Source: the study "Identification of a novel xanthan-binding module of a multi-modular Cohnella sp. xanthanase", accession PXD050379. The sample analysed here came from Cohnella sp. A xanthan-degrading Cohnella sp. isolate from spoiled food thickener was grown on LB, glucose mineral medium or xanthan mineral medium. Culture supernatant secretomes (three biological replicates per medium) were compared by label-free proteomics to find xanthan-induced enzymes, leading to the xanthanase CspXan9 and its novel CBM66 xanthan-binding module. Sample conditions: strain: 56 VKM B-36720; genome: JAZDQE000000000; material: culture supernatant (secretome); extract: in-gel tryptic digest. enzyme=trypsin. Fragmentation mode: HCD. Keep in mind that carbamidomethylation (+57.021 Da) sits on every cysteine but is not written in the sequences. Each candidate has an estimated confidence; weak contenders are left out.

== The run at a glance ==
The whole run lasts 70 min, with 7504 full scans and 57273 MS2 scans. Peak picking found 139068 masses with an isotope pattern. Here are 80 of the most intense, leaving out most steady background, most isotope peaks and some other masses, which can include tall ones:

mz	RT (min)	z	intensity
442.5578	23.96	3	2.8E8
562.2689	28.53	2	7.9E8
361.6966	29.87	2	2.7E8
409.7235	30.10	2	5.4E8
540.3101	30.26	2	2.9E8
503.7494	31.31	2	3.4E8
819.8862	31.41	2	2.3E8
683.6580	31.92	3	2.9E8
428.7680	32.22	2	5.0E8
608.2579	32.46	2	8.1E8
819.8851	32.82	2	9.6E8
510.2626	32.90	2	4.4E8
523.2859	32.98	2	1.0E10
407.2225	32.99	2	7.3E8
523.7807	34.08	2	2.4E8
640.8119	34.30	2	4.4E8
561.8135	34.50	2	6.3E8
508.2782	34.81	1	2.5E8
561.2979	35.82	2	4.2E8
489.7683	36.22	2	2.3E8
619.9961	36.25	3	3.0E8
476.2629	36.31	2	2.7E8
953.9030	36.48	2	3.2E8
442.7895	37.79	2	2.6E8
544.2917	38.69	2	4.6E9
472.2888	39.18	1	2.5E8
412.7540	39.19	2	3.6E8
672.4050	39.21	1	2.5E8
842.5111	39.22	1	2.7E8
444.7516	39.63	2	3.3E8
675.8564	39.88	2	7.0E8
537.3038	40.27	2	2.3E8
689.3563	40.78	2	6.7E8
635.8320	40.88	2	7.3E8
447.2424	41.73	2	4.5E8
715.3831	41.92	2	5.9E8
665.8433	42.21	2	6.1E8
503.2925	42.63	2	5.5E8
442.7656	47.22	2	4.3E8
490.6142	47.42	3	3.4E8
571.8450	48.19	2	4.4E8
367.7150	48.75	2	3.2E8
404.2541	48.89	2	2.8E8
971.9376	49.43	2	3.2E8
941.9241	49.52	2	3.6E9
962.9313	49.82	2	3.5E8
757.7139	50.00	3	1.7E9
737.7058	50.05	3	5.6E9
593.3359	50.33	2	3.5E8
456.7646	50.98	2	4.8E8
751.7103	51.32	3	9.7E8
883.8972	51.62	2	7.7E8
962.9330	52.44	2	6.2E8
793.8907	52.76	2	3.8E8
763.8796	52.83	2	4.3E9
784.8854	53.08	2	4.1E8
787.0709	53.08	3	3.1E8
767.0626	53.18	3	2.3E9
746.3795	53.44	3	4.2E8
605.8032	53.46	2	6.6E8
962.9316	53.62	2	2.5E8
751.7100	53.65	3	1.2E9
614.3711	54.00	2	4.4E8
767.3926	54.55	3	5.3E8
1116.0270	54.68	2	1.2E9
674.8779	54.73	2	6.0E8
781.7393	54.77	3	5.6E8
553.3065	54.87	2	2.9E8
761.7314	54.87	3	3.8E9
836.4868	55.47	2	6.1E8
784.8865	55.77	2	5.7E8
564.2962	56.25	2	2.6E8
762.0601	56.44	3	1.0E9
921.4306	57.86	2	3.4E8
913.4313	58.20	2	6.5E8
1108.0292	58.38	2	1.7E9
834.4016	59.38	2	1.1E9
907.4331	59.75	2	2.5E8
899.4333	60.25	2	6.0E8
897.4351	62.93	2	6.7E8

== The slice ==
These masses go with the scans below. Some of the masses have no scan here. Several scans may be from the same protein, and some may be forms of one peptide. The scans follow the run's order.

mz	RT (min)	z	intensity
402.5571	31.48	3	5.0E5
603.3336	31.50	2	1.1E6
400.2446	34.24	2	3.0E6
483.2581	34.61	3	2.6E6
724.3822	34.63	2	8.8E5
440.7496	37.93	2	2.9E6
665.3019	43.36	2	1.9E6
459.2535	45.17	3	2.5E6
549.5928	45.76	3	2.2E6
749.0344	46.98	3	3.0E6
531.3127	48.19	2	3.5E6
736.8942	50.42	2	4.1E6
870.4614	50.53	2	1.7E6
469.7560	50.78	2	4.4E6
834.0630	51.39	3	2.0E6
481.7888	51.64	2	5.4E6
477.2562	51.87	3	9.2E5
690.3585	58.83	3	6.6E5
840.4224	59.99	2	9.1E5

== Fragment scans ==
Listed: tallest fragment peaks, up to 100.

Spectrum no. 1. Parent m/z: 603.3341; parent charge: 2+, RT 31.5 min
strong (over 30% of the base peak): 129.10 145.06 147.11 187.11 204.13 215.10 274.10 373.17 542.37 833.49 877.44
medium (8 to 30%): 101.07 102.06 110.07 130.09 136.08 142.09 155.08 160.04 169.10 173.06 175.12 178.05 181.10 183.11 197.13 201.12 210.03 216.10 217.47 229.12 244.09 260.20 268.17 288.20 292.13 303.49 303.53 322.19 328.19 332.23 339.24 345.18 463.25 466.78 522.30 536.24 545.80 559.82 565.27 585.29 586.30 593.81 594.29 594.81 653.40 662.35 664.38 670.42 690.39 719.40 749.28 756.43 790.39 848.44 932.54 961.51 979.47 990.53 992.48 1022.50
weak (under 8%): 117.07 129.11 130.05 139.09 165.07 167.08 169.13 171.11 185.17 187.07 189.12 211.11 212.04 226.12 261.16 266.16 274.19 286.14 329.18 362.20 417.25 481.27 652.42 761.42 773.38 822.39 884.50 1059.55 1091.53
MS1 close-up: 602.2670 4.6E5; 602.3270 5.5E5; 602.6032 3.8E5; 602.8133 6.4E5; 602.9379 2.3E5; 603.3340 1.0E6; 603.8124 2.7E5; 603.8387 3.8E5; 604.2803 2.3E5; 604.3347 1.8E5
Match: SGEVYQPLKGK (confidence 99%)
From: Ornithine carbamoyltransferase (argF, A0ABT6TU46, Cohnella hashimotonis)
Fragment assignments:
147.11 → y1
204.13 → y2
332.23 → y3
542.37 → y5
670.42 → y6
833.49 → y7
417.25 → y7²⁺
932.54 → y8
466.78 → y8²⁺
559.82 → y10²⁺
145.06 → b2
274.10 → b3
373.17 → b4
536.24 → b5
1059.55 → b10
129.10 → y1-H2O
130.09 → y1-NH3
187.11 → y2-NH3
653.40 → y6-NH3
522.30 → y9-H2O²⁺
117.07 → a2
345.18 → a4
594.81 → prec-NH3²⁺
286.14 → internal GEV
339.24 → internal PLK
101.07 → Q immonium
102.06 → E immonium
136.08 → Y immonium
Probable co-eluting peptide: IDTNAGLGTTNK, charge 2, m/z 602.81; its peaks: b2 229.12, y2 261.16, y3 362.20, y4 463.25, y8 761.42, y11 1091.53

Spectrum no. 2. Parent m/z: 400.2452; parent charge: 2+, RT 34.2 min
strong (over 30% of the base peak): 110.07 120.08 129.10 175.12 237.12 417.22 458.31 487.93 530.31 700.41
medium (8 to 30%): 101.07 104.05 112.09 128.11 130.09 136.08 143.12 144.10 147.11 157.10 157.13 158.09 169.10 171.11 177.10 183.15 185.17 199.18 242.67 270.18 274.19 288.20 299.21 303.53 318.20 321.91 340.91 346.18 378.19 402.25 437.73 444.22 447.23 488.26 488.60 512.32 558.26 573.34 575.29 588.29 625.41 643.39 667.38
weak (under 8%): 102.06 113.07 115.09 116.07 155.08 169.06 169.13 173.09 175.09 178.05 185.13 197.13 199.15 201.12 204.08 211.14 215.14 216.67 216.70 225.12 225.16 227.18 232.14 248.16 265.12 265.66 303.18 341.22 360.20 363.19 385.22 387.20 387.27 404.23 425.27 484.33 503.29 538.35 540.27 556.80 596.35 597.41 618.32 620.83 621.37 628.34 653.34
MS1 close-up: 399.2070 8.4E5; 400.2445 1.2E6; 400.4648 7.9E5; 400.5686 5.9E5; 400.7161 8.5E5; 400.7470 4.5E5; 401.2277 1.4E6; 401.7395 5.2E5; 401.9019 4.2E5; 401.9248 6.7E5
Match: VGIIGQGR (confidence 99%)
From: Gfo/Idh/MocA family oxidoreductase (KB449_25170, A0ABT6TR47, Cohnella hashimotonis)
Fragment assignments:
175.12 → y1
232.14 → y2
360.20 → y3
417.22 → y4
530.31 → y5
265.66 → y5²⁺
643.39 → y6
700.41 → y7
157.10 → b2
270.18 → b3
158.09 → y1-NH3
129.10 → a2
341.22 → internal GIIG
101.07 → Q immonium
112.09 → R-NH3 immonium

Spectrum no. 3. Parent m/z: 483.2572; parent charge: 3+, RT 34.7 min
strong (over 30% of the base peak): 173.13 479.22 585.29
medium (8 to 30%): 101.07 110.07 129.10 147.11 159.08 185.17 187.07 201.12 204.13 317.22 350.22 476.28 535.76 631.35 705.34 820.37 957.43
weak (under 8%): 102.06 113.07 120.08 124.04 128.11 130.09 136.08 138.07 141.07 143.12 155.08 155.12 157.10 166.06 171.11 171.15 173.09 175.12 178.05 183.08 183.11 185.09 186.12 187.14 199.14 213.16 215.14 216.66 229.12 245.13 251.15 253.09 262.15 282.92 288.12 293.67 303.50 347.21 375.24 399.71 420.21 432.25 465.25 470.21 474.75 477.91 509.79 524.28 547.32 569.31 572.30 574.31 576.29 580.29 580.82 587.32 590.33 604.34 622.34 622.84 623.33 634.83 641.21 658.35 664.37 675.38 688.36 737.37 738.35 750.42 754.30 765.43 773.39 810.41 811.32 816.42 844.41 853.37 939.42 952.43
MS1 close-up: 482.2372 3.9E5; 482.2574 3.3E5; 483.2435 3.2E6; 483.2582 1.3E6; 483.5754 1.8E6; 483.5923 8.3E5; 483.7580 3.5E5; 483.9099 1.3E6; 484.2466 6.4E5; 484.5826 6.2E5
Match: GETIRDTAQTLSR (confidence 99%)
From: Ornithine carbamoyltransferase (argF, A0ABT6TU46, Cohnella hashimotonis)
Fragment assignments:
175.12 → y1
262.15 → y2
375.24 → y3
476.28 → y4
604.34 → y5
675.38 → y6
524.28 → y9²⁺
580.82 → y10²⁺
631.35 → y11²⁺
187.07 → b2
288.12 → b3
773.39 → b7
844.41 → b8
245.13 → y2-NH3
587.32 → y5-NH3
293.67 → y5-H2O²⁺
658.35 → y6-NH3
572.30 → y10-NH3²⁺
622.34 → y11-H2O²⁺
622.84 → y11-NH3²⁺
585.29 → b11-NH3²⁺
159.08 → a2
816.42 → a8
101.07 → Q immonium
102.06 → E immonium

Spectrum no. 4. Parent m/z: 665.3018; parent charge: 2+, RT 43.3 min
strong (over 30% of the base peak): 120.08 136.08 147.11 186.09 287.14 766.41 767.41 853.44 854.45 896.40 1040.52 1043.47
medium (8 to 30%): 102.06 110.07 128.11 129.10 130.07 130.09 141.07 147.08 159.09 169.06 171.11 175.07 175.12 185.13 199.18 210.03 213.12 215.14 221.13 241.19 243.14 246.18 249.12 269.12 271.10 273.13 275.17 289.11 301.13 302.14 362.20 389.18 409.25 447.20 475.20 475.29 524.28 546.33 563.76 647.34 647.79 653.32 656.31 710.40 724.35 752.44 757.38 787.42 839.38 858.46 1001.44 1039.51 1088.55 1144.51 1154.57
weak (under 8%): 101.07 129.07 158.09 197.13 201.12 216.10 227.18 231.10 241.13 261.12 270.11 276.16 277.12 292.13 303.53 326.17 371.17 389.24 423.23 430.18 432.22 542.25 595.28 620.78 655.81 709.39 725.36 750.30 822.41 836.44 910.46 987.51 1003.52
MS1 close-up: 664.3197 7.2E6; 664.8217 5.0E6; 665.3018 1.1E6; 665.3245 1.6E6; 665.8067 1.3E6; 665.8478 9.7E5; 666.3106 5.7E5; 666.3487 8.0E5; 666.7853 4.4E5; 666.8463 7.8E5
Match: ANTFGDAEDYVK (confidence 99%)
From: Gfo/Idh/MocA family oxidoreductase (KB449_25170, A0ABT6TR47, Cohnella hashimotonis)
Fragment assignments:
147.11 → y1
246.18 → y2
409.25 → y3
524.28 → y4
653.32 → y5
724.35 → y6
839.38 → y7
896.40 → y8
1043.47 → y9
1144.51 → y10
186.09 → b2
287.14 → b3
129.10 → y1-H2O
130.09 → y1-NH3
563.76 → y10-H2O²⁺
620.78 → y11-H2O²⁺
169.06 → b2-NH3
269.12 → b3-H2O
270.11 → b3-NH3
158.09 → a2
656.31 → prec-H2O²⁺
102.06 → E immonium
120.08 → F immonium
136.08 → Y immonium

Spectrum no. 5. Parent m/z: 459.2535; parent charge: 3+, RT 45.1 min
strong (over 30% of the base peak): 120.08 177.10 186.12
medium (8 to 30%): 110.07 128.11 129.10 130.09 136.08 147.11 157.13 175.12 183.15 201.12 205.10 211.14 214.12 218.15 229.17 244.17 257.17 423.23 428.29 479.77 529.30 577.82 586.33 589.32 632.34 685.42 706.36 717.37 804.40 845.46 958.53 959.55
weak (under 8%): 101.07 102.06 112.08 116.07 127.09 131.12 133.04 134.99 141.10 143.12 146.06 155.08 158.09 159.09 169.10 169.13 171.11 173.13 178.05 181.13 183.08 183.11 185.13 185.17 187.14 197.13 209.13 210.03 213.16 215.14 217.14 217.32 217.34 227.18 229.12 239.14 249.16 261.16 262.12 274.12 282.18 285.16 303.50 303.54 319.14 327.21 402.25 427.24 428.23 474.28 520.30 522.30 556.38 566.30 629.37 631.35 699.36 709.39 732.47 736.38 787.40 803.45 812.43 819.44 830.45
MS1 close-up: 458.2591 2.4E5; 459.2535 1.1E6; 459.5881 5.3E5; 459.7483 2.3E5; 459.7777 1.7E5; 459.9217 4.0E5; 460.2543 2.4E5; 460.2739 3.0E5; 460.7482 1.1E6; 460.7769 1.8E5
Match: GFNVLCEKPLAK (confidence 99%)
From: Gfo/Idh/MocA family oxidoreductase (KB449_25170, A0ABT6TR47, Cohnella hashimotonis)
Fragment assignments:
147.11 → y1
218.15 → y2
428.29 → y4
556.38 → y5
685.42 → y6
845.46 → y7
423.23 → y7²⁺
958.53 → y8
479.77 → y8²⁺
529.30 → y9²⁺
586.33 → y10²⁺
205.10 → b2
319.14 → b3
129.10 → y1-H2O
130.09 → y1-NH3
201.12 → y2-NH3
520.30 → y9-H2O²⁺
577.82 → y10-NH3²⁺
177.10 → a2
282.18 → internal PLA
102.06 → E immonium
120.08 → F immonium
133.04 → C(cam) immonium

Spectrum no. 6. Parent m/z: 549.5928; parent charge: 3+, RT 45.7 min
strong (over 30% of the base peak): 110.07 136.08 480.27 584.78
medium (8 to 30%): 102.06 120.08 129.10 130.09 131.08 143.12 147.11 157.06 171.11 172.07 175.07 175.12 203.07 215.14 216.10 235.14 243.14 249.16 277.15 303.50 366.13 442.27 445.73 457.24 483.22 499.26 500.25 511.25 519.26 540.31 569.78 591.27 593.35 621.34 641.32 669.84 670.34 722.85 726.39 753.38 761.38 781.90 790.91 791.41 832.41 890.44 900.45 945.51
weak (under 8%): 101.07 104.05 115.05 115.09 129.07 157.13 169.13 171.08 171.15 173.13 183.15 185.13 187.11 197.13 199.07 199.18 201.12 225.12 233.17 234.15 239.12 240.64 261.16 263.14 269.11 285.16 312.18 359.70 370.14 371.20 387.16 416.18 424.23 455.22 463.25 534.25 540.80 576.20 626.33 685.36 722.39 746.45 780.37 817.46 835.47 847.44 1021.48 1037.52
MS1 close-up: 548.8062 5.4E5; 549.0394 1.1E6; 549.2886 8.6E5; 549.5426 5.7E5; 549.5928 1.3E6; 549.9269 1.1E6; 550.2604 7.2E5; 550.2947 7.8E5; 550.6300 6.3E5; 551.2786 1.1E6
Match: SDYLFMHCLPAHR (confidence 99%)
From: Ornithine carbamoyltransferase (argF, A0ABT6TU46, Cohnella hashimotonis)
Fragment assignments:
175.12 → y1
312.18 → y2
480.27 → y4
240.64 → y4²⁺
593.35 → y5
753.38 → y6
890.44 → y7
445.73 → y7²⁺
1021.48 → y8
511.25 → y8²⁺
584.78 → y9²⁺
641.32 → y10²⁺
722.85 → y11²⁺
780.37 → y12²⁺
203.07 → b2
366.13 → b3
463.25 → y4-NH3
175.07 → a2
233.17 → internal LF-CO
249.16 → internal YL-CO
261.16 → internal LF
269.11 → internal MH
277.15 → internal YL
416.18 → internal FMH
424.23 → internal YLF
104.05 → M immonium
110.07 → H immonium
120.08 → F immonium
136.08 → Y immonium

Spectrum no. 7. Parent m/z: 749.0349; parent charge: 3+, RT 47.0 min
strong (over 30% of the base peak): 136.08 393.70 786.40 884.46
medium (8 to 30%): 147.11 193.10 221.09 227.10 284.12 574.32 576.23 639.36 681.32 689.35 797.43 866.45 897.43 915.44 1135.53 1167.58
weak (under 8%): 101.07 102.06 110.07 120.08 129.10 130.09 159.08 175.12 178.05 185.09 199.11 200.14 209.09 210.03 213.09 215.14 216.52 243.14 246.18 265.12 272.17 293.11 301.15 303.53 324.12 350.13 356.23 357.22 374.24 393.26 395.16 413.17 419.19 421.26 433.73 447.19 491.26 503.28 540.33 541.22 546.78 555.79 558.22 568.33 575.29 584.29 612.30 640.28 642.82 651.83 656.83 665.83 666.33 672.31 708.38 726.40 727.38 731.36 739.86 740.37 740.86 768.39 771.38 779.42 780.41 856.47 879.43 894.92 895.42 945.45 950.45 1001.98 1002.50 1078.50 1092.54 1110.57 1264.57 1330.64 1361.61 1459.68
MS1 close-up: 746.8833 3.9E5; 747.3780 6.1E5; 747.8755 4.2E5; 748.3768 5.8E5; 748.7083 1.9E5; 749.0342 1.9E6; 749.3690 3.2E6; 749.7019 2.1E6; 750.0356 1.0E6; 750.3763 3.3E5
Match: LGIHFASASPEGYEPDAEQVK (confidence 99%)
From: Ornithine carbamoyltransferase (argF, A0ABT6TU46, Cohnella hashimotonis)
Fragment assignments:
147.11 → y1
246.18 → y2
374.24 → y3
503.28 → y4
574.32 → y5
689.35 → y6
786.40 → y7
393.70 → y7²⁺
915.44 → y8
1078.50 → y9
1135.53 → y10
1264.57 → y11
681.32 → y12²⁺
421.26 → b4
568.33 → b5
639.36 → b6
726.40 → b7
797.43 → b8
884.46 → b9
491.26 → b10²⁺
1110.57 → b11
555.79 → b11²⁺
1167.58 → b12
584.29 → b12²⁺
1330.64 → b13
665.83 → b13²⁺
1459.68 → b14
129.10 → y1-H2O
130.09 → y1-NH3
356.23 → y3-H2O
357.22 → y3-NH3
768.39 → y7-H2O
897.43 → y8-H2O
708.38 → b7-H2O
779.42 → b8-H2O
866.45 → b9-H2O
433.73 → b9-H2O²⁺
546.78 → b11-H2O²⁺
575.29 → b12-H2O²⁺
656.83 → b13-H2O²⁺
393.26 → a4
540.33 → a5
856.47 → a9
159.08 → internal AS
185.09 → internal SP
193.10 → internal GY-CO
199.11 → internal PE-CO
209.09 → internal PE-H2O
213.09 → internal PD
221.09 → internal GY
227.10 → internal PE
265.12 → internal YE-CO
284.12 → internal PEG
293.11 → internal YE
350.13 → internal EGY
413.17 → internal EPDA
447.19 → internal PEGY
541.22 → internal PDAEQ
576.23 → internal PEGYE
101.07 → Q immonium
102.06 → E immonium
110.07 → H immonium
120.08 → F immonium
136.08 → Y immonium
666.33 → b13²⁺ M+1

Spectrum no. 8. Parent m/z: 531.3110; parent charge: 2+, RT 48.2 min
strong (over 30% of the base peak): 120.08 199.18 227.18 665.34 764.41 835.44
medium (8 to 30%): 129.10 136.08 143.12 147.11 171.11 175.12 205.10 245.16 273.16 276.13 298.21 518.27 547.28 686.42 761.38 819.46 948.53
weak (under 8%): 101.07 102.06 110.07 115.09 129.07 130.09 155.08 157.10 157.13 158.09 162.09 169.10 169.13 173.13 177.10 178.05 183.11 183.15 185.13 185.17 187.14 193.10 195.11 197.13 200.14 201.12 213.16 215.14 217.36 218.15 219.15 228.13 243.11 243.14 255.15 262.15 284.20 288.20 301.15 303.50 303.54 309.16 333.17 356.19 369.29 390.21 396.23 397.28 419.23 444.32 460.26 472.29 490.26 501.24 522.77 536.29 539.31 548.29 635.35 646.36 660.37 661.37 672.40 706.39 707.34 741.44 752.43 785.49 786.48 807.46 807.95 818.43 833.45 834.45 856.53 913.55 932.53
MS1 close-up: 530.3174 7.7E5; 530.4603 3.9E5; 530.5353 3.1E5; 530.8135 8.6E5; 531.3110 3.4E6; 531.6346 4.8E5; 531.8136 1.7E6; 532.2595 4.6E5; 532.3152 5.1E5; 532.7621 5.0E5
Match: LLAVFQQSR (confidence 99%)
From: Gfo/Idh/MocA family oxidoreductase (KB449_25170, A0ABT6TR47, Cohnella hashimotonis)
Fragment assignments:
175.12 → y1
262.15 → y2
390.21 → y3
518.27 → y4
665.34 → y5
333.17 → y5²⁺
764.41 → y6
835.44 → y7
948.53 → y8
227.18 → b2
298.21 → b3
397.28 → b4
158.09 → y1-NH3
501.24 → y4-NH3
199.18 → a2
369.29 → a4
143.12 → internal AV-CO
157.13 → internal LA-CO
171.11 → internal AV
185.13 → internal LA
276.13 → internal FQ
284.20 → internal LAV
101.07 → Q immonium
120.08 → F immonium

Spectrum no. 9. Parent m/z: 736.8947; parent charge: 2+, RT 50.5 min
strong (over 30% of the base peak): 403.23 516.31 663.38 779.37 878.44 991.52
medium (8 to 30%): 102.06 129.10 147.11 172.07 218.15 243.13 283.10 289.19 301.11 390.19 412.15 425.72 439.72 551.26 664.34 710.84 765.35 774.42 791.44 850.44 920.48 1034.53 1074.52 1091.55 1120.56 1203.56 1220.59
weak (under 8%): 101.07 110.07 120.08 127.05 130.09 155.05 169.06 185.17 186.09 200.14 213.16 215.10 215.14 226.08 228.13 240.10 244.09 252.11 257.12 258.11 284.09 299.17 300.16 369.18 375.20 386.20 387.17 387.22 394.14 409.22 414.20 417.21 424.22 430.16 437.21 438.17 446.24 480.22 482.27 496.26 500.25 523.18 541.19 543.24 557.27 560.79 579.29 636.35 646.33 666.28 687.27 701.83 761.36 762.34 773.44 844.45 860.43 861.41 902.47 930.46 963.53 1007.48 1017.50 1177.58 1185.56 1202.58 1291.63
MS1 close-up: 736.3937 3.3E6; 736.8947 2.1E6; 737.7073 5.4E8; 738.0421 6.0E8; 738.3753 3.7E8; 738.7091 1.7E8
Match: unknown
Some peaks fit a peptide that may have been co-isolated: LGEHNIDVLEGNEQFINAAK, charge 3, m/z 737.71; its peaks: y1 147.11, y2 218.15, y3 289.19, b3 300.16, y4 403.23, b4 437.21, y5 516.31, b5 551.26, y6 663.38, b6 664.34, b7 779.37, y7 791.44, b8 878.44, y8 920.48, b9 991.52, y9 1034.53, y10 1091.55, b10 1120.56, b11 1177.58, y11 1220.59, b12 1291.63

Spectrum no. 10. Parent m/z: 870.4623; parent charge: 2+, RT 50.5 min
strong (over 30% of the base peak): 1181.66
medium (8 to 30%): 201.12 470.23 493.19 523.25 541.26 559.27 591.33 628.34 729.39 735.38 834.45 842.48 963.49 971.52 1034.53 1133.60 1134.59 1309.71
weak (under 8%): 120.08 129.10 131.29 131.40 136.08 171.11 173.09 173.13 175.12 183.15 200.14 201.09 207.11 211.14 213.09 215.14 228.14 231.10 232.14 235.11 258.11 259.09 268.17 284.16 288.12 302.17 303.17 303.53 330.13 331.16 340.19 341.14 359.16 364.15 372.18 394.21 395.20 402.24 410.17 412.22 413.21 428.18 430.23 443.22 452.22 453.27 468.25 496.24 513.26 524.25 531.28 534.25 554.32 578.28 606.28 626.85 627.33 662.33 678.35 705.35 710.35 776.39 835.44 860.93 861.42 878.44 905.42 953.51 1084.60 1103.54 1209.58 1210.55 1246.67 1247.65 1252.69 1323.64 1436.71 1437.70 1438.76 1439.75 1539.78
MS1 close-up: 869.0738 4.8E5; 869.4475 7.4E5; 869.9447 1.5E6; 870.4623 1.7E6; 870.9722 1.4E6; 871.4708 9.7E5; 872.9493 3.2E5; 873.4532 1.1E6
Match: SLTEGAPLEITPEQVR (confidence 99%)
From: Gfo/Idh/MocA family oxidoreductase (KB449_25170, A0ABT6TR47, Cohnella hashimotonis)
Fragment assignments:
175.12 → y1
402.24 → y3
531.28 → y4
628.34 → y5
729.39 → y6
842.48 → y7
971.52 → y8
1084.60 → y9
1181.66 → y10
591.33 → y10²⁺
1252.69 → y11
626.85 → y11²⁺
1309.71 → y12
1438.76 → y13
201.12 → b2
302.17 → b3
559.27 → b6
953.51 → y8-H2O
284.16 → b3-H2O
413.21 → b4-H2O
470.23 → b5-H2O
541.26 → b6-H2O
173.13 → a2
183.15 → internal PL-CO
200.14 → internal QV-CO
211.14 → internal PL
213.09 → internal TE-H2O
215.14 → internal LT
228.14 → internal QV
231.10 → internal TE
258.11 → internal EQ
288.12 → internal TEG
340.19 → internal PLE
359.16 → internal TEGA
453.27 → internal PLEI
554.32 → internal PLEIT
1439.75 → y13 M+1

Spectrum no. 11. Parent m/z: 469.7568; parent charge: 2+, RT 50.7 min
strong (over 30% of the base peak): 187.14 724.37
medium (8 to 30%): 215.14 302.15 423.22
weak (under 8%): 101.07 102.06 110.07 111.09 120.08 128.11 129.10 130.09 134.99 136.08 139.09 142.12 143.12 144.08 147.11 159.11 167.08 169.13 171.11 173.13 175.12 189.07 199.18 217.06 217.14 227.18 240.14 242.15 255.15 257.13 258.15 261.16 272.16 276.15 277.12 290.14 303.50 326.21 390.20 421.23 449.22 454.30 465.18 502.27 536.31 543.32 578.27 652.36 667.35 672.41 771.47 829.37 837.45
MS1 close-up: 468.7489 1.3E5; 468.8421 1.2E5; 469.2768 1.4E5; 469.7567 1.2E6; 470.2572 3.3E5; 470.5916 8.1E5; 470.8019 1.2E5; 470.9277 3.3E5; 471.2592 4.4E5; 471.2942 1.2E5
Match: TLGMIFEK (confidence 99%)
From: Ornithine carbamoyltransferase (argF, A0ABT6TU46, Cohnella hashimotonis)
Fragment assignments:
147.11 → y1
276.15 → y2
423.22 → y3
536.31 → y4
667.35 → y5
724.37 → y6
837.45 → y7
215.14 → b2
272.16 → b3
129.10 → y1-H2O
130.09 → y1-NH3
258.15 → y2-H2O
187.14 → a2
143.12 → internal LG-CO
171.11 → internal LG
189.07 → internal GM
261.16 → internal IF
277.12 → internal FE
302.15 → internal LGM
390.20 → internal IFE
449.22 → internal GMIF
102.06 → E immonium
120.08 → F immonium

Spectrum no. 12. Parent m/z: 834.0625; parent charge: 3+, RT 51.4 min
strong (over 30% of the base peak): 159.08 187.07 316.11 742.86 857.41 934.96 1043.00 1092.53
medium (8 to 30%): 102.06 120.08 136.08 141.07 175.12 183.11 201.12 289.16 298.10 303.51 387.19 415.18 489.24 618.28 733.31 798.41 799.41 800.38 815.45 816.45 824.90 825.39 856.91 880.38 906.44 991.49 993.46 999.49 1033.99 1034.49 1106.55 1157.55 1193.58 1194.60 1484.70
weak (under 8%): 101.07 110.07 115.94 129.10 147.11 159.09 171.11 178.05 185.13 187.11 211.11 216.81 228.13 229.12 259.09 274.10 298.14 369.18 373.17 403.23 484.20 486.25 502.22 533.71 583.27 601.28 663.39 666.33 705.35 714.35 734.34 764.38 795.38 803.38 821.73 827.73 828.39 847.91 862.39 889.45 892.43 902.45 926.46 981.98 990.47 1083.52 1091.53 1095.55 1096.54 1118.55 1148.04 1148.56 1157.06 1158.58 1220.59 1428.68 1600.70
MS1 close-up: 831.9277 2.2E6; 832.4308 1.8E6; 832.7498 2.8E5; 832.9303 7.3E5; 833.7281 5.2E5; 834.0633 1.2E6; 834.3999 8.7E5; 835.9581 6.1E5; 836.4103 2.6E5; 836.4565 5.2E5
Match: GEEVSEGVIDGPHSIIFDEAENR picked at isotope +1 (confidence 99%)
From: Ornithine carbamoyltransferase (argF, A0ABT6TU46, Cohnella hashimotonis)
Fragment assignments:
175.12 → y1
289.16 → y2
489.24 → y4
618.28 → y5
733.31 → y6
880.38 → y7
993.46 → y8
1106.55 → y9
1193.58 → y10
714.35 → y12²⁺
1484.70 → y13
742.86 → y13²⁺
800.38 → y14²⁺
856.91 → y15²⁺
906.44 → y16²⁺
934.96 → y17²⁺
999.49 → y18²⁺
1043.00 → y19²⁺
1092.53 → y20²⁺
1157.06 → y21²⁺
187.07 → b2
316.11 → b3
415.18 → b4
502.22 → b5
705.35 → y12-H2O²⁺
847.91 → y15-H2O²⁺
926.46 → y17-NH3²⁺
990.47 → y18-H2O²⁺
1033.99 → y19-H2O²⁺
1034.49 → y19-NH3²⁺
1083.52 → y20-H2O²⁺
298.10 → b3-H2O
484.20 → b5-H2O
159.08 → a2
387.19 → a4
827.73 → prec-H2O³⁺
183.11 → internal SI-H2O
187.11 → internal VS
201.12 → internal SI
211.11 → internal EV-H2O
229.12 → internal EV
259.09 → internal EE
274.10 → internal SEG
373.17 → internal VSEG
102.06 → E immonium
110.07 → H immonium
120.08 → F immonium
857.41 → y15²⁺ M+1
1157.55 → y21²⁺ M+1

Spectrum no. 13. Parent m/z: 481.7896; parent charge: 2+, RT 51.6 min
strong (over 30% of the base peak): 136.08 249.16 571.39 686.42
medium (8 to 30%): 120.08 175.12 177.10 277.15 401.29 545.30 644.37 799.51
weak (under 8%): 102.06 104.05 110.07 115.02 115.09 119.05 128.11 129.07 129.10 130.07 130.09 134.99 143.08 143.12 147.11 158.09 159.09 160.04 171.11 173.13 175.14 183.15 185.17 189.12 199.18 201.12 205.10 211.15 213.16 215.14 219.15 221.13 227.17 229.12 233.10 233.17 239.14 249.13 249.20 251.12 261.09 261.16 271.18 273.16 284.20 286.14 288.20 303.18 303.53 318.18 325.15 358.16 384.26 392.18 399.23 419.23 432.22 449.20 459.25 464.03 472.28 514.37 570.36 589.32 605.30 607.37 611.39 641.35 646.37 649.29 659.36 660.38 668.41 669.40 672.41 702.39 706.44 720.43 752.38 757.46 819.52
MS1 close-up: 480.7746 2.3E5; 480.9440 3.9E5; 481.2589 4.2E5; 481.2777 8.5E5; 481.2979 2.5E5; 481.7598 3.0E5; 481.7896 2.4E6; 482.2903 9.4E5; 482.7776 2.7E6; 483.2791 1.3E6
Match: YLDGIIIR (confidence 99%)
From: Ornithine carbamoyltransferase (argF, A0ABT6TU46, Cohnella hashimotonis)
Fragment assignments:
175.12 → y1
288.20 → y2
401.29 → y3
514.37 → y4
571.39 → y5
686.42 → y6
799.51 → y7
277.15 → b2
392.18 → b3
449.20 → b4
158.09 → y1-NH3
271.18 → y2-NH3
384.26 → y3-NH3
668.41 → y6-H2O
669.40 → y6-NH3
249.16 → a2
143.12 → internal GI-CO
171.11 → internal GI
199.18 → internal II-CO
201.12 → internal LD-CO
227.17 → internal II
229.12 → internal LD
284.20 → internal GII
286.14 → internal LDG
399.23 → internal LDGI
136.08 → Y immonium

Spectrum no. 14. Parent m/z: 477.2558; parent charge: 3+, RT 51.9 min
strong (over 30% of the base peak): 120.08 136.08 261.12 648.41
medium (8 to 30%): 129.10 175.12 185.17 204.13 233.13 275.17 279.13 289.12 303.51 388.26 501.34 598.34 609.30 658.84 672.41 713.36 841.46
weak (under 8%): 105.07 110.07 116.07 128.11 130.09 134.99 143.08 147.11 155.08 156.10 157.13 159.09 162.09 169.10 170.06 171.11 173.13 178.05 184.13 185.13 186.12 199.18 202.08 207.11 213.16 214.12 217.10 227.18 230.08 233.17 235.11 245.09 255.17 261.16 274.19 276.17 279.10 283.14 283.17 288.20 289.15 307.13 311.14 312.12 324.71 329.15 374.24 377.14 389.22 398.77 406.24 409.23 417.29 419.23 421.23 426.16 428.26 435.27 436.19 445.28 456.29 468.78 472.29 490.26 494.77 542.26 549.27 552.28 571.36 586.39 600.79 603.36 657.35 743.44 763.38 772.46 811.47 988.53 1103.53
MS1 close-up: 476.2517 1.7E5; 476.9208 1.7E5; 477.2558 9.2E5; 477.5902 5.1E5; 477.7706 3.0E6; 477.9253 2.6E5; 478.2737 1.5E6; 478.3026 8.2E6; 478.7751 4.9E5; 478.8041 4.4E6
Match: LVNDFKDYFIR (confidence 99%)
From: Altronate dehydratase family protein (KB449_33765, A0ABT6TUE8, Cohnella hashimotonis)
Fragment assignments:
175.12 → y1
288.20 → y2
435.27 → y3
598.34 → y4
713.36 → y5
841.46 → y6
421.23 → y6²⁺
988.53 → y7
494.77 → y7²⁺
552.28 → y8²⁺
609.30 → y9²⁺
658.84 → y10²⁺
213.16 → b2
600.79 → y9-NH3²⁺
185.17 → a2
329.15 → internal VND
377.14 → internal NDF
426.16 → internal DYF
120.08 → F immonium
136.08 → Y immonium

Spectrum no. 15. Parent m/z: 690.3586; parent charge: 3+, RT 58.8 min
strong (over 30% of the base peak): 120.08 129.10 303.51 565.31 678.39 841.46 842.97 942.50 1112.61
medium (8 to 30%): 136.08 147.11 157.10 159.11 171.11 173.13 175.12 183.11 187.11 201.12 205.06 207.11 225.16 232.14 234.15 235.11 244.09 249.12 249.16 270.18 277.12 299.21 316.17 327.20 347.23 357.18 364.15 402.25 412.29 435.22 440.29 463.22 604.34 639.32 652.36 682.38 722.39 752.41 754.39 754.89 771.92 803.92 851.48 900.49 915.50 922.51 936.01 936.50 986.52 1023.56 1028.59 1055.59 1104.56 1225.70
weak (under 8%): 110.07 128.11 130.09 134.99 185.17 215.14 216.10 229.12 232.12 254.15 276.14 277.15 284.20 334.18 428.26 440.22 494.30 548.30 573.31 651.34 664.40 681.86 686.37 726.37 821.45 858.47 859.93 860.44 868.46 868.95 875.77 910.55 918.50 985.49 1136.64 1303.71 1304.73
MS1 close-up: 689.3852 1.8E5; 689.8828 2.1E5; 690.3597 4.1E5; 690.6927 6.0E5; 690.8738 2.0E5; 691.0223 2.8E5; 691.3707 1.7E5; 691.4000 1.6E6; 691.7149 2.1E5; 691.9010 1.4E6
Match: VSFEVGM[+15.9949]FQLGGHGLFLSK (confidence 99%)
From: Ornithine carbamoyltransferase (argF, A0ABT6TU46, Cohnella hashimotonis)
Fragment assignments:
147.11 → y1
234.15 → y2
347.23 → y3
494.30 → y4
664.40 → y6
858.47 → y8
915.50 → y9
1028.59 → y10
1303.71 → y12
652.36 → y12²⁺
754.39 → y14²⁺
803.92 → y15²⁺
868.46 → y16²⁺
985.49 → y18²⁺
187.11 → b2
334.18 → b3
463.22 → b4
129.10 → y1-H2O
130.09 → y1-NH3
841.46 → y8-NH3
722.39 → y14-CH4SO²⁺
771.92 → y15-CH4SO²⁺
859.93 → y16-NH3²⁺
316.17 → b3-H2O
159.11 → a2
435.22 → a4
364.15 → internal SFE
110.07 → H immonium
120.08 → F immonium
754.89 → y14²⁺ M+1
860.44 → y16-NH3²⁺ M+1

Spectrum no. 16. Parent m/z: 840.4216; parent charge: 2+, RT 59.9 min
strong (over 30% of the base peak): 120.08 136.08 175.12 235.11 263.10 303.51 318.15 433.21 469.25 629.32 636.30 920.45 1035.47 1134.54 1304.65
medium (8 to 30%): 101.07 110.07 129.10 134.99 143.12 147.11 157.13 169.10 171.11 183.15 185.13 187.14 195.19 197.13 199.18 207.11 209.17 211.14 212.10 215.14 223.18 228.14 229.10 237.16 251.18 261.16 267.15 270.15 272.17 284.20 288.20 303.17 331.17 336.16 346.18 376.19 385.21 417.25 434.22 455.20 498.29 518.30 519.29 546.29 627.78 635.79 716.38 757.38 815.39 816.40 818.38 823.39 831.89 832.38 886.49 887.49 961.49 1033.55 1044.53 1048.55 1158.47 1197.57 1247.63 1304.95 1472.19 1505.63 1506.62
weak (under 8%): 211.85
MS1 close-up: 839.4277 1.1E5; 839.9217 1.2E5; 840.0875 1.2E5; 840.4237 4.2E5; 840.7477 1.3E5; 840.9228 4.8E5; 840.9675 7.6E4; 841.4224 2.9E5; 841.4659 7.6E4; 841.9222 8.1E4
Match: DFLGLVDYQPDEIR (confidence 99%)
From: Ornithine carbamoyltransferase (argF, A0ABT6TU46, Cohnella hashimotonis)
Fragment assignments:
175.12 → y1
288.20 → y2
417.25 → y3
629.32 → y5
757.38 → y6
920.45 → y7
1035.47 → y8
1134.54 → y9
1247.63 → y10
1304.65 → y11
263.10 → b2
376.19 → b3
433.21 → b4
546.29 → b5
235.11 → a2
831.89 → prec-NH3²⁺
143.12 → internal LG-CO
171.11 → internal LG
261.16 → internal FL
284.20 → internal LGL
385.21 → internal GLVD
101.07 → Q immonium
120.08 → F immonium
136.08 → Y immonium

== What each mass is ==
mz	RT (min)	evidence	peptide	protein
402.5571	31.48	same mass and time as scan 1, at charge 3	SGEVYQPLKGK	argF
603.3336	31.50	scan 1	SGEVYQPLKGK	argF
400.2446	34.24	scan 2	VGIIGQGR	Gfo/Idh/MocA family oxidoreductase (A0ABT6TR47)
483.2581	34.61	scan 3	GETIRDTAQTLSR	argF
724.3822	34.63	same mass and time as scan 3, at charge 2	GETIRDTAQTLSR	argF
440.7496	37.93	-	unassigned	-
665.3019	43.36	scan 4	ANTFGDAEDYVK	Gfo/Idh/MocA family oxidoreductase (A0ABT6TR47)
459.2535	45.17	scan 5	GFNVLCEKPLAK	Gfo/Idh/MocA family oxidoreductase (A0ABT6TR47)
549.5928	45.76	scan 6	SDYLFMHCLPAHR	argF
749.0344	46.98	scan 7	LGIHFASASPEGYEPDAEQVK	argF
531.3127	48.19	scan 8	LLAVFQQSR	Gfo/Idh/MocA family oxidoreductase (A0ABT6TR47)
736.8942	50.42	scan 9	unassigned	-
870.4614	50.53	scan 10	SLTEGAPLEITPEQVR	Gfo/Idh/MocA family oxidoreductase (A0ABT6TR47)
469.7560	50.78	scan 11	TLGMIFEK	argF
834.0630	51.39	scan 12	GEEVSEGVIDGPHSIIFDEAENR picked at isotope +1	argF
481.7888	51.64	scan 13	YLDGIIIR	argF
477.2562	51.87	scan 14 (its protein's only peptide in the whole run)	LVNDFKDYFIR	Altronate dehydratase family protein (A0ABT6TUE8) (rests on one peptide)
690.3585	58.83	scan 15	VSFEVGM[+15.9949]FQLGGHGLFLSK	argF
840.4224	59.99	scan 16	DFLGLVDYQPDEIR	argF

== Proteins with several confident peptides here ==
- Scans 1, 3, 6, 7, 11, 12, 13, 15 and 16: 9 peptides of Ornithine carbamoyltransferase (argF, A0ABT6TU46, Cohnella hashimotonis). These scans cover residues 19-32, 47-65, 72-90, 98-118, 188-208 and 273-308 of its 320 residues.
- Scans 2, 4, 5, 8 and 10: 5 peptides of Gfo/Idh/MocA family oxidoreductase (KB449_25170, A0ABT6TR47, Cohnella hashimotonis). These scans cover residues 8-15, 92-103, 121-129, 206-217 and 325-340 of its 359 residues.